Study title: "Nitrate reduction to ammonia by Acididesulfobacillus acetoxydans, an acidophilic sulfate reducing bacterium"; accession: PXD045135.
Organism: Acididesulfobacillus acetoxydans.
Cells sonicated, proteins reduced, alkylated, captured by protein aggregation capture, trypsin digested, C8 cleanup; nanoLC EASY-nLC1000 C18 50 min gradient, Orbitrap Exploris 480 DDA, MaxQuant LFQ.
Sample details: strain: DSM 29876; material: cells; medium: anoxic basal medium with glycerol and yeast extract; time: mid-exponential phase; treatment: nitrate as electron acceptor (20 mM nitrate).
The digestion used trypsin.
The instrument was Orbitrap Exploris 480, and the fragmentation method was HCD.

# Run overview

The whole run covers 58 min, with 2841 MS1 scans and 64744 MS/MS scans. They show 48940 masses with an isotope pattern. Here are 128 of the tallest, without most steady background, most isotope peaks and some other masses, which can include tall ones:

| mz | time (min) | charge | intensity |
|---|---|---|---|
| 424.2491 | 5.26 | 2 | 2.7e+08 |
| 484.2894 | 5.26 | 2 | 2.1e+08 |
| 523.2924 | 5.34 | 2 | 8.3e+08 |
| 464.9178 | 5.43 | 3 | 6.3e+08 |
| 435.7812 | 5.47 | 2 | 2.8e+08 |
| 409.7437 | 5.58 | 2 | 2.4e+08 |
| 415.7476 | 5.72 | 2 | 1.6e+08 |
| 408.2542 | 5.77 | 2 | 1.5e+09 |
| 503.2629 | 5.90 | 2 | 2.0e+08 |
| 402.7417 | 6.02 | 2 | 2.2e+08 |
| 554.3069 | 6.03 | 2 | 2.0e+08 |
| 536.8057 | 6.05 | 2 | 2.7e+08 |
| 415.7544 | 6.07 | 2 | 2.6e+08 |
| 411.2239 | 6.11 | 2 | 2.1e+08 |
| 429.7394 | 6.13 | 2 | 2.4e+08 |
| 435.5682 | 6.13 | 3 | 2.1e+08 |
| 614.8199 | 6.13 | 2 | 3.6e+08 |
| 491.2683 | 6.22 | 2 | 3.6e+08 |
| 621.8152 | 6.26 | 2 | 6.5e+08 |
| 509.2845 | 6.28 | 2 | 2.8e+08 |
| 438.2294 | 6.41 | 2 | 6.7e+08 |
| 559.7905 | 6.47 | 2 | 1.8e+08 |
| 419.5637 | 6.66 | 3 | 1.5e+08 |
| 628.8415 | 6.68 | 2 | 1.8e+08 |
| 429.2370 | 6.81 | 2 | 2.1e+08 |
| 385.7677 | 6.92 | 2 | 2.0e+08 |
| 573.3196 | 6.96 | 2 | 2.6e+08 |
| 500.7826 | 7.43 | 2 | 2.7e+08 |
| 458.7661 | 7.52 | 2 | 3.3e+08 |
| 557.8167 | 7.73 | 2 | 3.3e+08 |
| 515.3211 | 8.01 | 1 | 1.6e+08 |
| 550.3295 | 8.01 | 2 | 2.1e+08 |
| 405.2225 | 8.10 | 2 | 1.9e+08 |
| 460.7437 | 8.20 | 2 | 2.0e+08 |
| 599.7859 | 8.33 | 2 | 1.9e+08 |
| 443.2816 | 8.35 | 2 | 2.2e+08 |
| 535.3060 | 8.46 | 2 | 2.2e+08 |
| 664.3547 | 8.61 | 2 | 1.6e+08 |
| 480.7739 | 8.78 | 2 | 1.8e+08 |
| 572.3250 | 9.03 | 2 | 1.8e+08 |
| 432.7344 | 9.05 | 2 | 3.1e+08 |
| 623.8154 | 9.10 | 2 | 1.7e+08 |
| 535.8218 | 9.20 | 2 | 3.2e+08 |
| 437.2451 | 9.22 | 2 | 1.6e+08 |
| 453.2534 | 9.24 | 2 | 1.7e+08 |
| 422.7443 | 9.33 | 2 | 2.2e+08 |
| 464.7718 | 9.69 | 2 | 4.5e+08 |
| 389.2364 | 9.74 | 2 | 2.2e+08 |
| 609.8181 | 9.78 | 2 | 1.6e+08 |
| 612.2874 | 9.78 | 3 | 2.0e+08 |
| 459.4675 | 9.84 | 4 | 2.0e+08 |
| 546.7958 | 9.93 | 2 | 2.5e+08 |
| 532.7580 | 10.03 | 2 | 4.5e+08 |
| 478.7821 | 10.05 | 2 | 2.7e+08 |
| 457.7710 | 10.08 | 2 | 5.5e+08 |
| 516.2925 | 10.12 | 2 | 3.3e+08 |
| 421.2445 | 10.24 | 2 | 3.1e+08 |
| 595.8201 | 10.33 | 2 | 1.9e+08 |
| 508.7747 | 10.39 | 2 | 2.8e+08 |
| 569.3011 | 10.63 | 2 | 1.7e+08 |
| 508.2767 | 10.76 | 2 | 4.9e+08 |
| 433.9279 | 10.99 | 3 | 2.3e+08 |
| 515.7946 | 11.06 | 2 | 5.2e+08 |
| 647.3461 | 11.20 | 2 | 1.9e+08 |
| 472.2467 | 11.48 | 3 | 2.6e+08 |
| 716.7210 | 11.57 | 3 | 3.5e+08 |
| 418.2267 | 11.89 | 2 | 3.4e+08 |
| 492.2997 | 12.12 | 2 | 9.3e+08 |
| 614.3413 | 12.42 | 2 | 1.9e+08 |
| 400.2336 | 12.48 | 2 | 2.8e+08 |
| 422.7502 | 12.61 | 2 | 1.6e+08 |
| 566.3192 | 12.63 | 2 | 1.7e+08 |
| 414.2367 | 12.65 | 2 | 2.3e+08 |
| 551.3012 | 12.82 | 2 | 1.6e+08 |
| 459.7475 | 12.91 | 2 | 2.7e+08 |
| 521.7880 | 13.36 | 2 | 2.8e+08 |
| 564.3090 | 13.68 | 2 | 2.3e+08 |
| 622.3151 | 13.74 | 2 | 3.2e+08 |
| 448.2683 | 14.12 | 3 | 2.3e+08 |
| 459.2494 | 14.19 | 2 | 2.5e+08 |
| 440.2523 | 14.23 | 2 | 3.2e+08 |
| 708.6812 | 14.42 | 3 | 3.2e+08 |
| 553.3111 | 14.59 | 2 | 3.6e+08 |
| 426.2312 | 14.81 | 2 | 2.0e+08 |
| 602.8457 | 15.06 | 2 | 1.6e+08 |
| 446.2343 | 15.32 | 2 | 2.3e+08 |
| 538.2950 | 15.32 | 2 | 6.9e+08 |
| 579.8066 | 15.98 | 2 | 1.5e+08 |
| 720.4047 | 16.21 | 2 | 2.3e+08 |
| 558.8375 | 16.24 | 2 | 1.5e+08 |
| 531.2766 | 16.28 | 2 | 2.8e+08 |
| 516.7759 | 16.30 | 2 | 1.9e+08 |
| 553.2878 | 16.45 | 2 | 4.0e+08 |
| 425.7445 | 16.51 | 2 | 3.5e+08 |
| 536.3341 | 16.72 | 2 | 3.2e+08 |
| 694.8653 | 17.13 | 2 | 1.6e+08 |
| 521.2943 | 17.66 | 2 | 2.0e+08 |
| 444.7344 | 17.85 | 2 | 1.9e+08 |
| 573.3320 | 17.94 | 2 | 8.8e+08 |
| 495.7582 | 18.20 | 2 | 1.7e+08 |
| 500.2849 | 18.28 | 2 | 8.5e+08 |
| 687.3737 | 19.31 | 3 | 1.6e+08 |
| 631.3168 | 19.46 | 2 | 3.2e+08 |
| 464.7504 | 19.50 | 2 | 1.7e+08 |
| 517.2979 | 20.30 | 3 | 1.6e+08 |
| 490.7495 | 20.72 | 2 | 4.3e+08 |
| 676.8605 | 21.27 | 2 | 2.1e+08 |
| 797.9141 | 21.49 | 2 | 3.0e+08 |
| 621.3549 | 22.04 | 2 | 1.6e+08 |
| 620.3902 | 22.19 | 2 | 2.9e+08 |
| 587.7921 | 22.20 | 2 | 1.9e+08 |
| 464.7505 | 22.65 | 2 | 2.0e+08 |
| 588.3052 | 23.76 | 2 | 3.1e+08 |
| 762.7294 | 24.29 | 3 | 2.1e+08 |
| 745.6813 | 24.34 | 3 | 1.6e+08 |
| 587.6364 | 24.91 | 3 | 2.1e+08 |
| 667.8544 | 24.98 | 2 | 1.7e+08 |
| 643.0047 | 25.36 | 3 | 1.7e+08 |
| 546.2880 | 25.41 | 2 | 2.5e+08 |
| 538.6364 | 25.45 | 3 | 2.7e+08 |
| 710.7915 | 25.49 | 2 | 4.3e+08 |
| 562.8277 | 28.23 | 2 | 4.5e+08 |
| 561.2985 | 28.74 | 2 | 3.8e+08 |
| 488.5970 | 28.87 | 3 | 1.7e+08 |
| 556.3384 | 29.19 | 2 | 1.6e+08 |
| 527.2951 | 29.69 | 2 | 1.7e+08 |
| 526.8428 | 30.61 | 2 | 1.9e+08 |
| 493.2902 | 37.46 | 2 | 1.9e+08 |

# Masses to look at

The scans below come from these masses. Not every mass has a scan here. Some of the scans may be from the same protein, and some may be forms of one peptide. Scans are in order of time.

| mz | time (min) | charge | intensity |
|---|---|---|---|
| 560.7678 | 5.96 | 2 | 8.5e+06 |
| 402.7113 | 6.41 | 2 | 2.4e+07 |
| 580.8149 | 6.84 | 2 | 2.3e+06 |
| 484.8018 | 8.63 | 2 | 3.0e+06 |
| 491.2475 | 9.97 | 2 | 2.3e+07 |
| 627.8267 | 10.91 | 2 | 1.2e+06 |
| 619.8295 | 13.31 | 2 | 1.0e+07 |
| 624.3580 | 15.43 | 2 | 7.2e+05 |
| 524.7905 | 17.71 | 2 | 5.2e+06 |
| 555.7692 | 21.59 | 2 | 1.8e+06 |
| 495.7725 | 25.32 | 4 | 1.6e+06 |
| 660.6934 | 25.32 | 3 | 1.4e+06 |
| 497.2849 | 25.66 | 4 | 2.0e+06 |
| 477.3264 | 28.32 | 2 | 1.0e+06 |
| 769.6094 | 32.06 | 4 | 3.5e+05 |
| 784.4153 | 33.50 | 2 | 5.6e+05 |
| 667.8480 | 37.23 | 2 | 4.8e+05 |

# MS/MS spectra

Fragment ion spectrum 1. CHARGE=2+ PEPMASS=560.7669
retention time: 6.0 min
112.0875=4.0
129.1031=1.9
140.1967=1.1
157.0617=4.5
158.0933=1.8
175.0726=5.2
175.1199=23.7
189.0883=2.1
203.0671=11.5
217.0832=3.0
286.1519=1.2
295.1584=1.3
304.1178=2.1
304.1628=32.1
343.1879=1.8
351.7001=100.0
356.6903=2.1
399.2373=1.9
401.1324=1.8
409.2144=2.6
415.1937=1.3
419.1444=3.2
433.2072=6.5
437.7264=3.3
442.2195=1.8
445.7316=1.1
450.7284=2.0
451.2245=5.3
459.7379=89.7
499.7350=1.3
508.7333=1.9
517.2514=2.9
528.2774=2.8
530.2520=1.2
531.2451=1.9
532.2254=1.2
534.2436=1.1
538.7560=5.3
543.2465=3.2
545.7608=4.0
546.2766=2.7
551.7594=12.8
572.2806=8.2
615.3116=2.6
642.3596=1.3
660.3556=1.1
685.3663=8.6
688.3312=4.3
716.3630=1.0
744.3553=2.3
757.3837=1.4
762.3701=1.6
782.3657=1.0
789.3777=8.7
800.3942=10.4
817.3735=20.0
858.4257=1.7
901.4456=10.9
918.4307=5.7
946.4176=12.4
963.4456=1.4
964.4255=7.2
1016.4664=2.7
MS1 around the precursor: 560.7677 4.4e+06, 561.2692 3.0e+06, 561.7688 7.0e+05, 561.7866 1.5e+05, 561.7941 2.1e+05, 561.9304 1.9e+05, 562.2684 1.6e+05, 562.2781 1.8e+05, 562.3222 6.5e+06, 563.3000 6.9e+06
Peptide candidates:
#1 SDTDLREER (prob. 0.99)
Identified fragments:
imm(R-NH3)	112.0875
y1-NH3	158.0933
a2	175.0726
y1	175.1199
internal DT-CO	189.0883
b2	203.0671
internal DT	217.0832
y2-H2O	286.1519
y4++	295.1584
b3	304.1178
y2	304.1628
y5-NH3++	343.1879
y5++	351.7001
internal LRE	399.2373
b4-H2O	401.1324
y6++	409.2144
y3-H2O	415.1937
b4	419.1444
y3	433.2072
y7-H2O++	450.7284
y7-NH3++	451.2245
y7++	459.7379
y8-NH3++	508.7333
y8++	517.2514
internal LREE	528.2774
b5	532.2254
parent-H2O++	551.7594
y4-NH3	572.2806
y5-NH3	685.3663
b6	688.3312
a7	789.3777
y6-NH3	800.3942
b7	817.3735
y7-NH3	901.4456
b8	946.4176
y8-NH3	1016.4664

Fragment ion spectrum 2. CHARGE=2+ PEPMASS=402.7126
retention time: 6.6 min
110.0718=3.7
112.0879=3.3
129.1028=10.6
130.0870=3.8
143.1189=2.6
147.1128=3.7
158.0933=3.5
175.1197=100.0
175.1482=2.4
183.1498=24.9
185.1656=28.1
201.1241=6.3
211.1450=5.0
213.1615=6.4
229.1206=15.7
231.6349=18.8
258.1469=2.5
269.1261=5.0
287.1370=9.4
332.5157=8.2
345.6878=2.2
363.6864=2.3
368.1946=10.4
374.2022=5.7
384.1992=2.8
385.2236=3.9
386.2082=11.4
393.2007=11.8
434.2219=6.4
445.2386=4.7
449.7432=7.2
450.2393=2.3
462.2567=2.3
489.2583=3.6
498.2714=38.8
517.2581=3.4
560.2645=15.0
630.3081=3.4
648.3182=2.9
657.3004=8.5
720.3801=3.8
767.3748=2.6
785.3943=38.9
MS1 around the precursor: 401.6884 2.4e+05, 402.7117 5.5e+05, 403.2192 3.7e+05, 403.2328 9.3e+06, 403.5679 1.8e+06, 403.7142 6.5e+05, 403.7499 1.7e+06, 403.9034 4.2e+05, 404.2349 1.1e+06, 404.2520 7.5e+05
Peptide candidates: unidentified

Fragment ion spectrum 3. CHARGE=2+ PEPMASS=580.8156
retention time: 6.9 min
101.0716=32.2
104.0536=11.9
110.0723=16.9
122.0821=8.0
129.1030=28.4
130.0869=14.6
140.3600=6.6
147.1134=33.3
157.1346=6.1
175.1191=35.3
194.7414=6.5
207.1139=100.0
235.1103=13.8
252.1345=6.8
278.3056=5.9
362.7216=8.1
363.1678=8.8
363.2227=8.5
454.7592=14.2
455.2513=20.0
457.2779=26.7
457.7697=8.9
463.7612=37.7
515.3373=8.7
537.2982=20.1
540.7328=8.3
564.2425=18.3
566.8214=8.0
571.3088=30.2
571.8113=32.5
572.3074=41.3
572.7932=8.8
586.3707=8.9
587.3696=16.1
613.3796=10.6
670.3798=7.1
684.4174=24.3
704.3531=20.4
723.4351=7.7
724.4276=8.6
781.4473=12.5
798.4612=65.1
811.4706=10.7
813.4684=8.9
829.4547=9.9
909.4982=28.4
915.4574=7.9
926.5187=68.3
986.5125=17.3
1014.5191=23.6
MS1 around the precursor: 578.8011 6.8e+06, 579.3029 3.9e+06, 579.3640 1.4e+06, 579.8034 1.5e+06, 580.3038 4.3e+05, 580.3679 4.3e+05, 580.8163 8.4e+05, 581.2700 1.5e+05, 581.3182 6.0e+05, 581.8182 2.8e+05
Peptide candidates:
#1 SFQNARPGGVK (prob. 0.99)
Identified fragments:
imm(Q)	101.0716
y1-H2O	129.1030
y1-NH3	130.0869
y1	147.1134
a2	207.1139
b2	235.1103
b3	363.1678
y9-NH3++	455.2513
y5	457.2779
y9++	463.7612
y10++	537.2982
parent-H2O++	571.8113
parent-NH3++	572.3074
y6	613.3796
y7	684.4174
b6	704.3531
y8	798.4612
y9-NH3	909.4982
b9	915.4574
y9	926.5187
b10	1014.5191

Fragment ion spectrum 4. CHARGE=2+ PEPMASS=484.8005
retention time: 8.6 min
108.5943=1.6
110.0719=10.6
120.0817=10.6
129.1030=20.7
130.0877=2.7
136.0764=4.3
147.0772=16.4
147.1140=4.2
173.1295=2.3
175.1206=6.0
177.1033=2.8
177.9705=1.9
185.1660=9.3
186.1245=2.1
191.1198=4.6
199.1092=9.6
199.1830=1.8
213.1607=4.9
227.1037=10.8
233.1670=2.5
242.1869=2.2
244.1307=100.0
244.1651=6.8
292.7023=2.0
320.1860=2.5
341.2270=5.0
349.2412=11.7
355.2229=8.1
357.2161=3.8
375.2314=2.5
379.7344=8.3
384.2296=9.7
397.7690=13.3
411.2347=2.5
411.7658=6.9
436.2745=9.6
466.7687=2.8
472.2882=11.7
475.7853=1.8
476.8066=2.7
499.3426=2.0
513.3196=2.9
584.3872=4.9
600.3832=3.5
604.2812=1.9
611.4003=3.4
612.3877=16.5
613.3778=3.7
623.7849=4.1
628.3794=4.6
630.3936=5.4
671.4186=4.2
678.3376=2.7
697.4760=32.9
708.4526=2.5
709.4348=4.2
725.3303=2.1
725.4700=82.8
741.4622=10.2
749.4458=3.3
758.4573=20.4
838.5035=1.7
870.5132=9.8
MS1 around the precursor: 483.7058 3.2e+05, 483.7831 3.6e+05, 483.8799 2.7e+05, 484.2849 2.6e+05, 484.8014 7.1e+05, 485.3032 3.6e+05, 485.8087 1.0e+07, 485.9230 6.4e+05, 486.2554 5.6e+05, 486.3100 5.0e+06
Peptide candidates:
#1 RVKEVLPQ (prob. 0.95)
Identified fragments:
y1	147.0772
internal VL-CO	185.1660
internal VL	213.1607
y2-NH3	227.1037
y2	244.1307
y3	357.2161
b7++	411.7658
b4	513.3196
a5	584.3872
b5	612.3877
a6	697.4760
b6-NH3	708.4526
b6	725.4700

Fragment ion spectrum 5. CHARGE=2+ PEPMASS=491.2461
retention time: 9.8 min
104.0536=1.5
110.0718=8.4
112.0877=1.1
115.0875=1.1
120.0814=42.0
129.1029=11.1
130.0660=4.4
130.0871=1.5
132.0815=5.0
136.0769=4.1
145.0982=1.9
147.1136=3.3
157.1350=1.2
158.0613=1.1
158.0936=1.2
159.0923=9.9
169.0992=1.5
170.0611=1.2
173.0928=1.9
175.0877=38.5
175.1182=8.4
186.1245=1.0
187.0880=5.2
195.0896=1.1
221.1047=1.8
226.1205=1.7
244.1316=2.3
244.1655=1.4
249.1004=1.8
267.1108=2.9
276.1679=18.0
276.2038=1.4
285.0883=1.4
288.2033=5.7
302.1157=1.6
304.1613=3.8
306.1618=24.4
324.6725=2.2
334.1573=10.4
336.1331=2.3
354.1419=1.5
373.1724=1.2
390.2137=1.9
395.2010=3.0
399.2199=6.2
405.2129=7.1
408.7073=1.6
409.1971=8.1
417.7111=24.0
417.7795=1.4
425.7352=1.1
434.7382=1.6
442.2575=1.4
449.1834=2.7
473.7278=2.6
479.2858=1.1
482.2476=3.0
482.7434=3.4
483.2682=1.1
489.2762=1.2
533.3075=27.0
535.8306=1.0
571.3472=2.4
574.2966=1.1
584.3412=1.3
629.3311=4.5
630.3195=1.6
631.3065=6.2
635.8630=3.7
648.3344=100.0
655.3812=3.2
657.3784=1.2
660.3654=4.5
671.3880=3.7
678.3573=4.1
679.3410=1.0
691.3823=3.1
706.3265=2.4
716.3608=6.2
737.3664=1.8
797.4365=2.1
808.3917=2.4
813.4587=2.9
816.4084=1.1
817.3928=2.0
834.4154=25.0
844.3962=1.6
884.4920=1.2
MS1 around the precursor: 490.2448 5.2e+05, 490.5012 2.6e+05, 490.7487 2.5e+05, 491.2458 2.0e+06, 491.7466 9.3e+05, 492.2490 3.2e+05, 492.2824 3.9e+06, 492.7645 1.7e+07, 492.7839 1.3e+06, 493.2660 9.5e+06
Peptide candidates:
#1 FWDKETR (prob. 0.99)
Identified fragments:
imm(R-NH3)	112.0877
imm(F)	120.0814
y1-NH3	158.0936
imm(W)	159.0923
y1	175.1182
internal DK	244.1316
y2	276.1679
internal WD	302.1157
a2	306.1618
y5++	324.6725
b2	334.1573
internal DKE	373.1724
y3	405.2129
y6-H2O++	408.7073
y6-NH3++	409.1971
y6++	417.7111
b3	449.1834
y4	533.3075
y5-H2O	630.3195
y5-NH3	631.3065
y5	648.3344
b5	706.3265
y6-H2O	816.4084
y6-NH3	817.3928
y6	834.4154

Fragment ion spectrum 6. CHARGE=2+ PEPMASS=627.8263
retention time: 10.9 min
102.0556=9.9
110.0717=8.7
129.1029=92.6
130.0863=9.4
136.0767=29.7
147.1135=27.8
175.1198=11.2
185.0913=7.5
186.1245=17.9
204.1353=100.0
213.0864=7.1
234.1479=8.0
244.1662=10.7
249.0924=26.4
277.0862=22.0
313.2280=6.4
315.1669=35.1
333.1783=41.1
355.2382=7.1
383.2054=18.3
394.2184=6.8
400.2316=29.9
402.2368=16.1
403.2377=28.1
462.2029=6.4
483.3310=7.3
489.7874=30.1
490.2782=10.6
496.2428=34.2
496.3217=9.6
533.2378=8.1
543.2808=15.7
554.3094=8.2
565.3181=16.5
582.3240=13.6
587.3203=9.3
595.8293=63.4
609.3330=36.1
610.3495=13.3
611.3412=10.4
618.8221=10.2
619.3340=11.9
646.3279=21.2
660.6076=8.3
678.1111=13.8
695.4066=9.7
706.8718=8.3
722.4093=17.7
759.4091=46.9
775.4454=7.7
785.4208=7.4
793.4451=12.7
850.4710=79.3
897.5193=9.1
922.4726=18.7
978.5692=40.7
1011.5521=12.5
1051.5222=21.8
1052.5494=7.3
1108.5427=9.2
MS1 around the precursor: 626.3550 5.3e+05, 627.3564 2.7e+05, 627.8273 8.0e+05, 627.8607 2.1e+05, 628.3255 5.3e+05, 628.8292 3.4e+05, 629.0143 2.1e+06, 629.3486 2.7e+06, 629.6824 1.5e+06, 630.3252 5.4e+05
Peptide candidates:
#1 M(+15.99)EKGALLYEGK (prob. 0.99)
Identified fragments:
imm(E)	102.0556
y1-H2O	129.1029
y1-NH3	130.0863
imm(Y)	136.0767
y1	147.1135
y2-H2O	186.1245
y2	204.1353
b2-CH4SO	213.0864
a2	249.0924
b2	277.0862
y3-H2O	315.1669
y3	333.1783
internal GALL	355.2382
b4	462.2029
y9++	489.7874
y4	496.2428
b5	533.2378
y10++	554.3094
b6-CH4SO	582.3240
parent-CH4SO++	595.8293
y5	609.3330
parent-H2O++	618.8221
b6	646.3279
y6	722.4093
b7	759.4091
y7-H2O	775.4454
y7	793.4451
y8	850.4710
b8	922.4726
y9	978.5692
b9	1051.5222
b10	1108.5427

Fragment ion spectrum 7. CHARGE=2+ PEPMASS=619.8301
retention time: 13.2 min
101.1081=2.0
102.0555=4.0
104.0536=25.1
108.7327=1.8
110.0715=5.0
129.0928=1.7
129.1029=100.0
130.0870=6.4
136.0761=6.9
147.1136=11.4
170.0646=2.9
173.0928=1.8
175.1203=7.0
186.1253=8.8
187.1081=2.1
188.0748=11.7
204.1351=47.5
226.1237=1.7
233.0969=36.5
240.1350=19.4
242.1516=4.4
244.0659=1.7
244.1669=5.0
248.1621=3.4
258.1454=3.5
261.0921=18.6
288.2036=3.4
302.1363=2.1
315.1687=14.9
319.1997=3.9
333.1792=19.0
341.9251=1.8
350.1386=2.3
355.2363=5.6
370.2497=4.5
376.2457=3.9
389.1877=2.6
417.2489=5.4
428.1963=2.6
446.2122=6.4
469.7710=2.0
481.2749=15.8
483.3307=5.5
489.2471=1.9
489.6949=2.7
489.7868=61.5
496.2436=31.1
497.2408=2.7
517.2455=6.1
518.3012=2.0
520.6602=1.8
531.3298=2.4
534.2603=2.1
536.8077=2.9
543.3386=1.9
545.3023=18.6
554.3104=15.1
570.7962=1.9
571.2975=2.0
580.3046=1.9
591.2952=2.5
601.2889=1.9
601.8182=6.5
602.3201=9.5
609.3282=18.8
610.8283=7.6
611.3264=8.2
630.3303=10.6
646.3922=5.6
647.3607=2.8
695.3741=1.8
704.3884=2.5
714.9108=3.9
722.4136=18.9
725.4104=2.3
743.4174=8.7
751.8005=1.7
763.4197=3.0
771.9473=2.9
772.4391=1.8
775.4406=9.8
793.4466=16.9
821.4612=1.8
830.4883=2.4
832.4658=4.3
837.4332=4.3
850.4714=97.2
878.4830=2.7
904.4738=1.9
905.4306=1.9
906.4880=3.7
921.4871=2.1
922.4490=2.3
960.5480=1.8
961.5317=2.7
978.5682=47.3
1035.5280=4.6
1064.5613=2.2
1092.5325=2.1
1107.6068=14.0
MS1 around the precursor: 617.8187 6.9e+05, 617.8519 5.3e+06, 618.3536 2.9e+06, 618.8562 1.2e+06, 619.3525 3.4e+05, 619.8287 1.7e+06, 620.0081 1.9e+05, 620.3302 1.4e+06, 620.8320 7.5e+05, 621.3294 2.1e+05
Relative to scan 6, this peptide measures about 15.99 Da lighter. Shared peaks include that scan's y4, y5, y6, y7, y8, y9, y9++ and y10++. Moved by the same mass: that scan's b2 to 261.0921, b4 to 446.2122, b5 to 517.2455, b6 to 630.3303, b7 to 743.4174.
Peptide candidates:
#1 MEKGALLYEGK (prob. 0.99)
Identified fragments:
imm(K)	101.1081
imm(E)	102.0555
imm(M)	104.0536
y1-H2O	129.1029
y1-NH3	130.0870
imm(Y)	136.0761
y1	147.1136
y2-H2O	186.1253
y2-NH3	187.1081
y2	204.1351
a2	233.0969
internal EK-H2O	240.1350
internal GAL	242.1516
internal EK	258.1454
b2	261.0921
y3-H2O	315.1687
y3	333.1792
internal YEG	350.1386
internal GALL	355.2363
internal KGAL	370.2497
b3	389.1877
b4-H2O	428.1963
b4	446.2122
y9-NH3++	481.2749
y9++	489.7868
y4	496.2436
b5	517.2455
y10-H2O++	545.3023
y10++	554.3104
y5	609.3282
parent-H2O++	610.8283
parent-H2O++ isotope	611.3264
b6	630.3303
y6	722.4136
b7-H2O	725.4104
b7	743.4174
y7-H2O	775.4406
y7	793.4466
y8-H2O	832.4658
y8	850.4714
a8	878.4830
b8	906.4880
y9-H2O	960.5480
y9-NH3	961.5317
y9	978.5682
b9	1035.5280
y10	1107.6068

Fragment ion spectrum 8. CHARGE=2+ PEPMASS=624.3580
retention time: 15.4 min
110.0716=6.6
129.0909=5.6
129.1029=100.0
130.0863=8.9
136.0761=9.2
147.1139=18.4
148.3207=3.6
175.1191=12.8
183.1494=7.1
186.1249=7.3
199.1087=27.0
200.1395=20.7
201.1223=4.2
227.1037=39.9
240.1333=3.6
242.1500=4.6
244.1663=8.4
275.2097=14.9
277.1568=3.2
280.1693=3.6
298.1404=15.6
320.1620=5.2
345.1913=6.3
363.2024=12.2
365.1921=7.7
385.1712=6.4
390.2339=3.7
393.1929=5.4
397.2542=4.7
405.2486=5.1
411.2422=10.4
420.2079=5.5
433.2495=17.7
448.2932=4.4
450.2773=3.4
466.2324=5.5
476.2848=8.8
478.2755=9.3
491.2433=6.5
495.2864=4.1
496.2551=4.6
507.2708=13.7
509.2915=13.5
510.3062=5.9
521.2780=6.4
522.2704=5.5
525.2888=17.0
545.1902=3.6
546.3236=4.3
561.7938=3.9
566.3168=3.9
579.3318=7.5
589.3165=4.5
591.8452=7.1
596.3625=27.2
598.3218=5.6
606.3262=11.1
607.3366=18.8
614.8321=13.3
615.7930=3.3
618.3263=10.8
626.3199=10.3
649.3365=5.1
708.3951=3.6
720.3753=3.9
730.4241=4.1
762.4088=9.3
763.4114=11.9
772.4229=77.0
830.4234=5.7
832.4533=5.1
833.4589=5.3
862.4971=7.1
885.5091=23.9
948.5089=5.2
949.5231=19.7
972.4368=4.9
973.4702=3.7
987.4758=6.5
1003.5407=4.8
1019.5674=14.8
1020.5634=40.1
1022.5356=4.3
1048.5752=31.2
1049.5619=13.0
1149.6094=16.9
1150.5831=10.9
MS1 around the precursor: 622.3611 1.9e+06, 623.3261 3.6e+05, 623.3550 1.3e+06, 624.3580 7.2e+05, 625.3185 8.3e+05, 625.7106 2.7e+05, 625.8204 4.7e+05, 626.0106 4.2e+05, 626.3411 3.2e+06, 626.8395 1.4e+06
Peptide candidates:
#1 AKYLPALASGEK (prob. 0.99)
Identified fragments:
y1-H2O	129.1029
y1-NH3	130.0863
imm(Y)	136.0761
y1	147.1139
b2	200.1395
b3-H2O	345.1913
b3	363.2024
internal KYL	405.2486
y4	420.2079
a4	448.2932
b4	476.2848
b10-NH3++	478.2755
y5	491.2433
y8	772.4229
y9	885.5091
y10	1048.5752

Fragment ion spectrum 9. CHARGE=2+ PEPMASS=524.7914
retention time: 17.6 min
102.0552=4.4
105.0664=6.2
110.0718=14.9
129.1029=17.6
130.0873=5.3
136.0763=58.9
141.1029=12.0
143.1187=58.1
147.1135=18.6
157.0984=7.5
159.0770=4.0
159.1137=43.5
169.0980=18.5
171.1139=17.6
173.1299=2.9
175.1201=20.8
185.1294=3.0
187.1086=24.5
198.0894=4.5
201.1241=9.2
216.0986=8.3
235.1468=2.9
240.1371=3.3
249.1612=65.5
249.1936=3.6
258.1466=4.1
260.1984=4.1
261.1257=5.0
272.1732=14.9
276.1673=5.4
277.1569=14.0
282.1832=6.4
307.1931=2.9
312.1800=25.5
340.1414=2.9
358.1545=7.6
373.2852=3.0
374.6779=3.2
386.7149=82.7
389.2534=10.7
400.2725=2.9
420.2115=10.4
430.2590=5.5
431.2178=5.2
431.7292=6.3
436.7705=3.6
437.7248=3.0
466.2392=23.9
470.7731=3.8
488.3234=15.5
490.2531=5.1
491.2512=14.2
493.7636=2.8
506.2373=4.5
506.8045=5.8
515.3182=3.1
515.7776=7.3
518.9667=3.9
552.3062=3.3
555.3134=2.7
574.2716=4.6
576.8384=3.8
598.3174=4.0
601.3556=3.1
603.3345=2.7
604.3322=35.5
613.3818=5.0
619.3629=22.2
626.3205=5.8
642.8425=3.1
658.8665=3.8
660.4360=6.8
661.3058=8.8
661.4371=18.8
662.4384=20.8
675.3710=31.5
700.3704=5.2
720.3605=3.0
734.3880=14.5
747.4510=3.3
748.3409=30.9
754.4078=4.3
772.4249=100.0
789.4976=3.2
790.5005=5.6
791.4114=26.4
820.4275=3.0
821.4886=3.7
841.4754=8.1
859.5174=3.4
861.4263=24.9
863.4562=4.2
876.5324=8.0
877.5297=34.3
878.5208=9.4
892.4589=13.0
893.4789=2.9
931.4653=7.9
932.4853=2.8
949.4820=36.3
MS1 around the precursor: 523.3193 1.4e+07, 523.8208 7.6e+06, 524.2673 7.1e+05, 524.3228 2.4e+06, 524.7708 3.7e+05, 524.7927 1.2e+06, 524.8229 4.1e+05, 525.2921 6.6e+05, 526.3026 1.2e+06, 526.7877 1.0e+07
Against scan 8, this peptide measures about 199.13 Da lighter. The peaks in common include scan 8's y1, y4, y5 and y8. Moved by the same mass: that scan's b4 to 277.1569 (b2 here).
Peptide candidates:
#1 YLPALASGEK (prob. 0.99)
Identified fragments:
imm(E)	102.0552
y1-H2O	129.1029
y1-NH3	130.0873
imm(Y)	136.0763
y1	147.1135
internal ASG-H2O	198.0894
internal ASG	216.0986
a2	249.1612
y2-H2O	258.1466
b2	277.1569
internal LPA	282.1832
y8++	386.7149
y4	420.2115
y5	491.2512
y6	604.3322
y7	675.3710
y8-H2O	754.4078
y8	772.4249

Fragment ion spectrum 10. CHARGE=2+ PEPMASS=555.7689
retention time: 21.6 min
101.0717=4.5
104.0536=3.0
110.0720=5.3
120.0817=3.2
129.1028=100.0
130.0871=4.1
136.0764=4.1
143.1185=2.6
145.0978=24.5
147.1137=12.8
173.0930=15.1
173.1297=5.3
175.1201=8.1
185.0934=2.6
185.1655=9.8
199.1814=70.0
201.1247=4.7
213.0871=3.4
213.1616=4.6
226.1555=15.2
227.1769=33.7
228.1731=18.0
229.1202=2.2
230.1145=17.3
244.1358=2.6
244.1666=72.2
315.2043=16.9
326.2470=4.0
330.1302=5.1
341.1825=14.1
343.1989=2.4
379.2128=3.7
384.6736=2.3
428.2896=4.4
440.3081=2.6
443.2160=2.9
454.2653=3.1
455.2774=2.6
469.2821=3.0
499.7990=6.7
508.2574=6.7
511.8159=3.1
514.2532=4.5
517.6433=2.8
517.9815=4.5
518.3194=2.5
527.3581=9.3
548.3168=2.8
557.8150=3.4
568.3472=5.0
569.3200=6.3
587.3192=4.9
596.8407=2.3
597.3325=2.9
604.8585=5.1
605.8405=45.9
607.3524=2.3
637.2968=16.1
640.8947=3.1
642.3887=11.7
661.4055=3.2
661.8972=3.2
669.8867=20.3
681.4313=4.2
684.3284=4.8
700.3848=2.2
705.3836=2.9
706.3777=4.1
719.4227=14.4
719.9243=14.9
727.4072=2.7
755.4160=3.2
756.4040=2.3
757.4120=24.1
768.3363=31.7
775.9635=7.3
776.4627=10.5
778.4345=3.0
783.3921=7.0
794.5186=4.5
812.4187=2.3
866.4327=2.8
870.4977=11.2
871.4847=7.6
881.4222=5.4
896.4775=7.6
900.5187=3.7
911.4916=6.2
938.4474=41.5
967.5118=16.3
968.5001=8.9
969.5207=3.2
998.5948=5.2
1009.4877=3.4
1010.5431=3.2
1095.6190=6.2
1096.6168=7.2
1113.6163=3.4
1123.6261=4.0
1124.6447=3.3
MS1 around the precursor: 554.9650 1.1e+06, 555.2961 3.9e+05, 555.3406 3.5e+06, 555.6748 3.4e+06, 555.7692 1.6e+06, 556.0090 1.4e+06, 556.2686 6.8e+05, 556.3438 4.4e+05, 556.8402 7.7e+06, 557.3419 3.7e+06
Peptide candidates:
#1 TAGLMEEGFR (prob. 0.99)
Identified fragments:
imm(M)	104.0536
imm(F)	120.0817
a2	145.0978
b2	173.0930
y1	175.1201
b3	230.1145
b4	343.1989
y3	379.2128
y6++	384.6736
y4	508.2574
y5	637.2968
y6	768.3363
y7	881.4222
y8	938.4474
y9	1009.4877
Looks chimeric with: IIVKPDKIDDVLAPK/3 at m/z 555.34, with y1 147.1137, b2 227.1769, y2 244.1666, y3 315.2043, b3 326.2470, y4 428.2896, y5 527.3581, y6 642.3887, y7 757.4120, b7 794.5186, y8 870.4977, y9 998.5948, y10 1113.6163

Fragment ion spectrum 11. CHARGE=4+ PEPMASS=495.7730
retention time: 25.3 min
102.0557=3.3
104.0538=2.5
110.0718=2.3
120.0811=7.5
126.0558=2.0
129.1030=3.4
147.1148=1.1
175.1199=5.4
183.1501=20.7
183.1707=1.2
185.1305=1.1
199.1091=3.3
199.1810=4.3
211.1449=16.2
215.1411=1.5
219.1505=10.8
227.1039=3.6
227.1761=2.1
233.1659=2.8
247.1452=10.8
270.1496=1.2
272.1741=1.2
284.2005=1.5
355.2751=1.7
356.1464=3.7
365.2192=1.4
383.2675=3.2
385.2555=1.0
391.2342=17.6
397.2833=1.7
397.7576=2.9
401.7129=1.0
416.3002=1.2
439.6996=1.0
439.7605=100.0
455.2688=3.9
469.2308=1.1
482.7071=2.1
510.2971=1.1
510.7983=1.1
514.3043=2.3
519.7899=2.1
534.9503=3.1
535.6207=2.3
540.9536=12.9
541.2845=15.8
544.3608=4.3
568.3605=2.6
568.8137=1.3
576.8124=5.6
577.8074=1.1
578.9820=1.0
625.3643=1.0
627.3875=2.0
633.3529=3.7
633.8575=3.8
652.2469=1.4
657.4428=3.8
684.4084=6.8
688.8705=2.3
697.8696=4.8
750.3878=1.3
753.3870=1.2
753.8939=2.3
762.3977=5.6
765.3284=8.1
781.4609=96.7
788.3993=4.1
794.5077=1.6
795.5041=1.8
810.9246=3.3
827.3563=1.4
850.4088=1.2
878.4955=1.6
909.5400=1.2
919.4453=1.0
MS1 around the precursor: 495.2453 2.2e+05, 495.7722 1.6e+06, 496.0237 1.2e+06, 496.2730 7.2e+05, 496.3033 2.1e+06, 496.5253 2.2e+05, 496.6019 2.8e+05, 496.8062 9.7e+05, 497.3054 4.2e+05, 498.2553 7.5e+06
Peptide candidates:
#1 VFIPEELNEDHLQLKR (prob. 0.99)
Identified fragments:
imm(E)	102.0557
imm(H)	110.0718
imm(F)	120.0811
y1	175.1199
a2	219.1505
b2	247.1452
internal PEE	356.1464
y6++	397.7576
y3	416.3002
y7++	455.2688
internal IPEE	469.2308
y8++	519.7899
y13+++	540.9536
y13+++ isotope	541.2845
y4	544.3608
y9++	576.8124
y10++	633.3529
y10++ isotope	633.8575
y5	657.4428
y11-H2O++	688.8705
y11++	697.8696
y12-H2O++	753.3870
y12++	762.3977
y6	794.5077
y13++	810.9246
y7	909.5400
Looks chimeric with: LPPGLELPR/2 at m/z 496.30, with b2 211.1449, y2 272.1741, b4 365.2192, y3 385.2555, y4 514.3043, y5 627.3875, y6 684.4084, y7 781.4609

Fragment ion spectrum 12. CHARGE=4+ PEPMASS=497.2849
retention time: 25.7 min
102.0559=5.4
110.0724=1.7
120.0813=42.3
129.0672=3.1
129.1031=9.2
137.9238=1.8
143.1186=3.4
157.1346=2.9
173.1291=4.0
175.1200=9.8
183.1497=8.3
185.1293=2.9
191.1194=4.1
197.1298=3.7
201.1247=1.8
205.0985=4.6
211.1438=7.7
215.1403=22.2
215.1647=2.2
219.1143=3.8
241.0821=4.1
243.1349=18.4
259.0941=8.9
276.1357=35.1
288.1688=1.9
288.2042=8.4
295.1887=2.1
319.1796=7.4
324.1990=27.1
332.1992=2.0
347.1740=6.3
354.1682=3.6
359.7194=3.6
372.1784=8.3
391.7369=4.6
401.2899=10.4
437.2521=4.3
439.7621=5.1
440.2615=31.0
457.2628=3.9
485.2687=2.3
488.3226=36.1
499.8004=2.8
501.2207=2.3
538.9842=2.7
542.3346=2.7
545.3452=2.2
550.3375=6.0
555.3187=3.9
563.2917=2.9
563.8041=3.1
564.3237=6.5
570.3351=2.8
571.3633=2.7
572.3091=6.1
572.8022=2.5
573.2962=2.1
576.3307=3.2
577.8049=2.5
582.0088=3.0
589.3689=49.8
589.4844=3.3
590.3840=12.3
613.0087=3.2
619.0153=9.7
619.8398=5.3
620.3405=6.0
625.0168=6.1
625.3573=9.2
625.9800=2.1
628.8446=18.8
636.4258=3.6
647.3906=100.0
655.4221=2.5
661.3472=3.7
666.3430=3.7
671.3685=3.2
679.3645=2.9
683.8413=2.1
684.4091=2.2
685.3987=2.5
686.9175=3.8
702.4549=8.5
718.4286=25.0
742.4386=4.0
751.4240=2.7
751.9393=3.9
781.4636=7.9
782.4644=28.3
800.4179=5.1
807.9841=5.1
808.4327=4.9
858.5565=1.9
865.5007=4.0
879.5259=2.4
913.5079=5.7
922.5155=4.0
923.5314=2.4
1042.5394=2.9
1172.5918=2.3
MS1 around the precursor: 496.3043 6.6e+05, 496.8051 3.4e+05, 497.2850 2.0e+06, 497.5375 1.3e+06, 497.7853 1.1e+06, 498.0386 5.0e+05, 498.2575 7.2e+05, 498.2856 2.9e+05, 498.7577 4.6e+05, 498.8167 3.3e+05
Peptide candidates:
#1 IEELEEKKEGVITSLLR (prob. 0.99)
Identified fragments:
imm(E)	102.0559
y1	175.1200
a2	215.1403
b2	243.1349
y2	288.2042
y5++	295.1887
b3-H2O	354.1682
b3	372.1784
y3	401.2899
b4	485.2687
y4	488.3226
internal EELE	501.2207
y14+++	538.9842
y5-H2O	571.3633
y15+++	582.0088
y5	589.3689
y16+++	625.0168
y16+++ isotope	625.3573
y12++	686.9175
y6	702.4549
y13-H2O++	742.4386
y14++	807.9841
y8	858.5565
Looks chimeric with: AGFAPLYVR/2 at m/z 497.28, with b2 129.0672, b3 276.1357, b4 347.1740, y3 437.2521, y4 550.3375, y5 647.3906, y6 718.4286, y7 865.5007, y8 922.5155

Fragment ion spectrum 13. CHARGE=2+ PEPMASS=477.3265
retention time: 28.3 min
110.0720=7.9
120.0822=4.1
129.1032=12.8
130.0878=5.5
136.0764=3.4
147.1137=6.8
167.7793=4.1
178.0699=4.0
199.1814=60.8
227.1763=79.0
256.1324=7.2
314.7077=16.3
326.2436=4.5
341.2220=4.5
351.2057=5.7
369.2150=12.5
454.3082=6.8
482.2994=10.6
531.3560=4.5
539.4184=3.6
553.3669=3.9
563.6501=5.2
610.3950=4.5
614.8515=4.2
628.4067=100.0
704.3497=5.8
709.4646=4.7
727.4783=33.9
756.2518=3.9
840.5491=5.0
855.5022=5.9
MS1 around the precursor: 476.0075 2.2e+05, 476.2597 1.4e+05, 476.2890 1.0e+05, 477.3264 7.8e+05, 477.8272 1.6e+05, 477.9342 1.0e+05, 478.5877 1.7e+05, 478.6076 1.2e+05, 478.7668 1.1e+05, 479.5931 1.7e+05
Peptide candidates:
#1 LLVPGTLLK (prob. 0.99)
Identified fragments:
y1-H2O	129.1032
y1-NH3	130.0878
y1	147.1137
a2	199.1814
b2	227.1763
internal PGT	256.1324
y6++	314.7077
b3	326.2436
internal PGTL	369.2150
internal PGTLL	482.2994
y5	531.3560
y6-H2O	610.3950
y6	628.4067
y7-H2O	709.4646
y7	727.4783
y8	840.5491

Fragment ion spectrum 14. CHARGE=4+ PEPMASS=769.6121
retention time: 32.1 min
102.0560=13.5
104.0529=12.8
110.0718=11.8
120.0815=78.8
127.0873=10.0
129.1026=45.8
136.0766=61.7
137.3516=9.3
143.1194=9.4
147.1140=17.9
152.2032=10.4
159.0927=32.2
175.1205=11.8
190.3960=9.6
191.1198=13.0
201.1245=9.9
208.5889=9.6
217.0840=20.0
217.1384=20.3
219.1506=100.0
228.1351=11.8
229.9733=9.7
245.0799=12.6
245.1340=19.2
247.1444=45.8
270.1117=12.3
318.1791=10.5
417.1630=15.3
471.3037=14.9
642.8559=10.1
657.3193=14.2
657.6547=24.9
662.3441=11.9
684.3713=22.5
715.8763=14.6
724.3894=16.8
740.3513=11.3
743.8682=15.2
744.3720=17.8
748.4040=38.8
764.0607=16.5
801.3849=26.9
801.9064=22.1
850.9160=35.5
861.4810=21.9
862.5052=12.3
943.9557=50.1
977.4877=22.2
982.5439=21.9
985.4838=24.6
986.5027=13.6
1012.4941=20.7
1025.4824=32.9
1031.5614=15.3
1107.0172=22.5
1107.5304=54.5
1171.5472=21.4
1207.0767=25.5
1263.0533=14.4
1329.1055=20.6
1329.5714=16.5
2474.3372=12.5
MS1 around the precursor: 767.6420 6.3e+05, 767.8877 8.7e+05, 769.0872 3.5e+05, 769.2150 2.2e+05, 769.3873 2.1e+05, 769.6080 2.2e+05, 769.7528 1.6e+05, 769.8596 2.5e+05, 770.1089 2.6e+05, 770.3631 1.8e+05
Peptide candidates:
#1 VFATDEAEYYWVDYKDDATAFNGEKK (prob. 0.90)
Identified fragments:
imm(E)	102.0560
imm(F)	120.0815
y1-H2O	129.1026
imm(Y)	136.0766
y1	147.1140
imm(W)	159.0927
internal TD	217.0840
a2	219.1506
internal DE	245.0799
b2	247.1444
b3	318.1791
internal ATDE	417.1630
y12++	662.3441
y13++	743.8682
y13++ isotope	744.3720
y14++	801.3849
y15++	850.9160
y16++	943.9557
y17++	1025.4824
y18++	1107.0172
y19++	1171.5472
y20++	1207.0767
y21-NH3++	1263.0533
y22++	1329.1055

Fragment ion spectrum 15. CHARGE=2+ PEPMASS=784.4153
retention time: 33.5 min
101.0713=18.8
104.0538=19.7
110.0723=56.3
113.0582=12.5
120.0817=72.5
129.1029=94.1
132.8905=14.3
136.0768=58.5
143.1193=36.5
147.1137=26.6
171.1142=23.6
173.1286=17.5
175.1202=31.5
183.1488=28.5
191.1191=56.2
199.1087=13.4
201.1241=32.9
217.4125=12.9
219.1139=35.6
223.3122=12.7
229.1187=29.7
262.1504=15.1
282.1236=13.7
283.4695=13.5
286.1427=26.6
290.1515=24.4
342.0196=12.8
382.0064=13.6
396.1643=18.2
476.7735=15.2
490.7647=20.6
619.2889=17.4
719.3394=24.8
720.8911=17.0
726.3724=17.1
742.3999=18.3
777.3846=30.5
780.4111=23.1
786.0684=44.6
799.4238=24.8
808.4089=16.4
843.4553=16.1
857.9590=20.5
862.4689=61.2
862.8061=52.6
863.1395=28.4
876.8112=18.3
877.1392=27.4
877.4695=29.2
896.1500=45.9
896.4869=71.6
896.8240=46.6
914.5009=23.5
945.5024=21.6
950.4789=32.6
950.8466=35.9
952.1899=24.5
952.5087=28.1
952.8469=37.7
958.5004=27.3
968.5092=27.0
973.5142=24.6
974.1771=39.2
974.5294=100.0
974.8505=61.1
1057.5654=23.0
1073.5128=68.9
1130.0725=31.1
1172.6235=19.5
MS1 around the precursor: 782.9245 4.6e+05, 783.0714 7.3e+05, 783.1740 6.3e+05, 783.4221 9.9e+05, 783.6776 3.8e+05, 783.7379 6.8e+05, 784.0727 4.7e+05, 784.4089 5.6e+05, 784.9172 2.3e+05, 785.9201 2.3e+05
Peptide candidates: none found

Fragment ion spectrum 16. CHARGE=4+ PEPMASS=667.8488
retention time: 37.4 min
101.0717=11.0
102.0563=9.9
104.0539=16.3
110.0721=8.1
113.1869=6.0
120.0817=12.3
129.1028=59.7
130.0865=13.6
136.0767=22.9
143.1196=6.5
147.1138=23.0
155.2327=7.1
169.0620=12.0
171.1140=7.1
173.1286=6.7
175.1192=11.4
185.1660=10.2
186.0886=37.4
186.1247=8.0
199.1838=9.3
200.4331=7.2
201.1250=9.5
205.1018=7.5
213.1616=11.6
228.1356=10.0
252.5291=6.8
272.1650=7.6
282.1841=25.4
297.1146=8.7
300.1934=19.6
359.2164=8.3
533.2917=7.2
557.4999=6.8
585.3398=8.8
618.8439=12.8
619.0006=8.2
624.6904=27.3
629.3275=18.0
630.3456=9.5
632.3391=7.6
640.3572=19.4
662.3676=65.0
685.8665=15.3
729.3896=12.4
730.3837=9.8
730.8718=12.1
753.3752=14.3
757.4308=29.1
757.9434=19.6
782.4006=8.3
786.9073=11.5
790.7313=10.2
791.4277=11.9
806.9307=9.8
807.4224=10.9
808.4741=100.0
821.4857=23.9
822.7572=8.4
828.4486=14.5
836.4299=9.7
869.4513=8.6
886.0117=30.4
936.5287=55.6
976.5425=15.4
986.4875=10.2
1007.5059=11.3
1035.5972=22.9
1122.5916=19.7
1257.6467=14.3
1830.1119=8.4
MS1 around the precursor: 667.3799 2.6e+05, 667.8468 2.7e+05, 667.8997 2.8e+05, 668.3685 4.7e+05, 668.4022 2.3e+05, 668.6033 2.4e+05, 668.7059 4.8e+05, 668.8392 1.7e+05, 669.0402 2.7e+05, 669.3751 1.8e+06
Peptide candidates:
#1 GQILDKGMVNNQLSALFFREMEK (prob. 0.90)
Identified fragments:
imm(Q)	101.0717
imm(E)	102.0563
imm(M)	104.0539
imm(F)	120.0817
y1-H2O	129.1028
y1-NH3	130.0865
y1	147.1138
b2-NH3	169.0620
b2	186.0886
y10++	629.3275
y11++	685.8665
y20+++	790.7313
y13++	806.9307
y21+++	828.4486
y7	986.4875
y17++	1007.5059
b20-H2O++	1122.5916
y10	1257.6467

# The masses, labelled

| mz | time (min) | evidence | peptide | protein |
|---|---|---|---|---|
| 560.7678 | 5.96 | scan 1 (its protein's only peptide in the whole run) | SDTDLREER | ADP-ribose pyrophosphatase (A0A8S0Y3I1) (rests on one peptide) |
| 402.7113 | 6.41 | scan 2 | unassigned | - |
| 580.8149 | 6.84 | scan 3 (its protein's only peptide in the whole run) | SFQNARPGGVK | Amidohydrolase family (A0A8S0XW52) (rests on one peptide) |
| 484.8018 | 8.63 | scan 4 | RVKEVLPQ | purC |
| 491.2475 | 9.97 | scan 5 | FWDKETR | purC |
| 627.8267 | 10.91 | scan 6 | M(+15.99)EKGALLYEGK | purC |
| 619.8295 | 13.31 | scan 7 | MEKGALLYEGK | purC |
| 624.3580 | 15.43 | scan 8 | AKYLPALASGEK | Acyl-CoA dehydrogenase member 9, mitochondrial (A0A8S0VX65) |
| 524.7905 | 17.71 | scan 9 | YLPALASGEK | Acyl-CoA dehydrogenase member 9, mitochondrial (A0A8S0VX65) |
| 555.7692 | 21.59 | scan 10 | TAGLMEEGFR | Acyl-CoA dehydrogenase member 9, mitochondrial (A0A8S0VX65) |
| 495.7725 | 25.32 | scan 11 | VFIPEELNEDHLQLKR | Acyl-CoA dehydrogenase member 9, mitochondrial (A0A8S0VX65) |
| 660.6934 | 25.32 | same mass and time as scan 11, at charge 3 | VFIPEELNEDHLQLKR | Acyl-CoA dehydrogenase member 9, mitochondrial (A0A8S0VX65) |
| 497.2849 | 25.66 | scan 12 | IEELEEKKEGVITSLLR | Acyl-CoA dehydrogenase member 9, mitochondrial (A0A8S0VX65) |
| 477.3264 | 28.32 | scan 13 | LLVPGTLLK | Acyl-CoA dehydrogenase member 9, mitochondrial (A0A8S0VX65) |
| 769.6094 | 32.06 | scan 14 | VFATDEAEYYWVDYKDDATAFNGEKK | purC |
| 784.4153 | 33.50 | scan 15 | unassigned | - |
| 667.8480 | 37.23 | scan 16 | GQILDKGMVNNQLSALFFREMEK | purC |

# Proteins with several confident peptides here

- Scans 4, 5, 6, 7, 14 and 16: 5 peptides of Phosphoribosylaminoimidazole-succinocarboxamide synthase (purC, A0A8S0W7N9). These scans cover residues 1-11, 15-63, 200-206 and 231-238 of its 238 residues.
- Scans 8, 9, 10, 11, 12 and 13: 6 peptides of Acyl-CoA dehydrogenase member 9, mitochondrial (DEACI_1578, A0A8S0VX65). These scans cover residues 24-39, 53-69, 133-144, 324-333 and 411-419 of its 593 residues.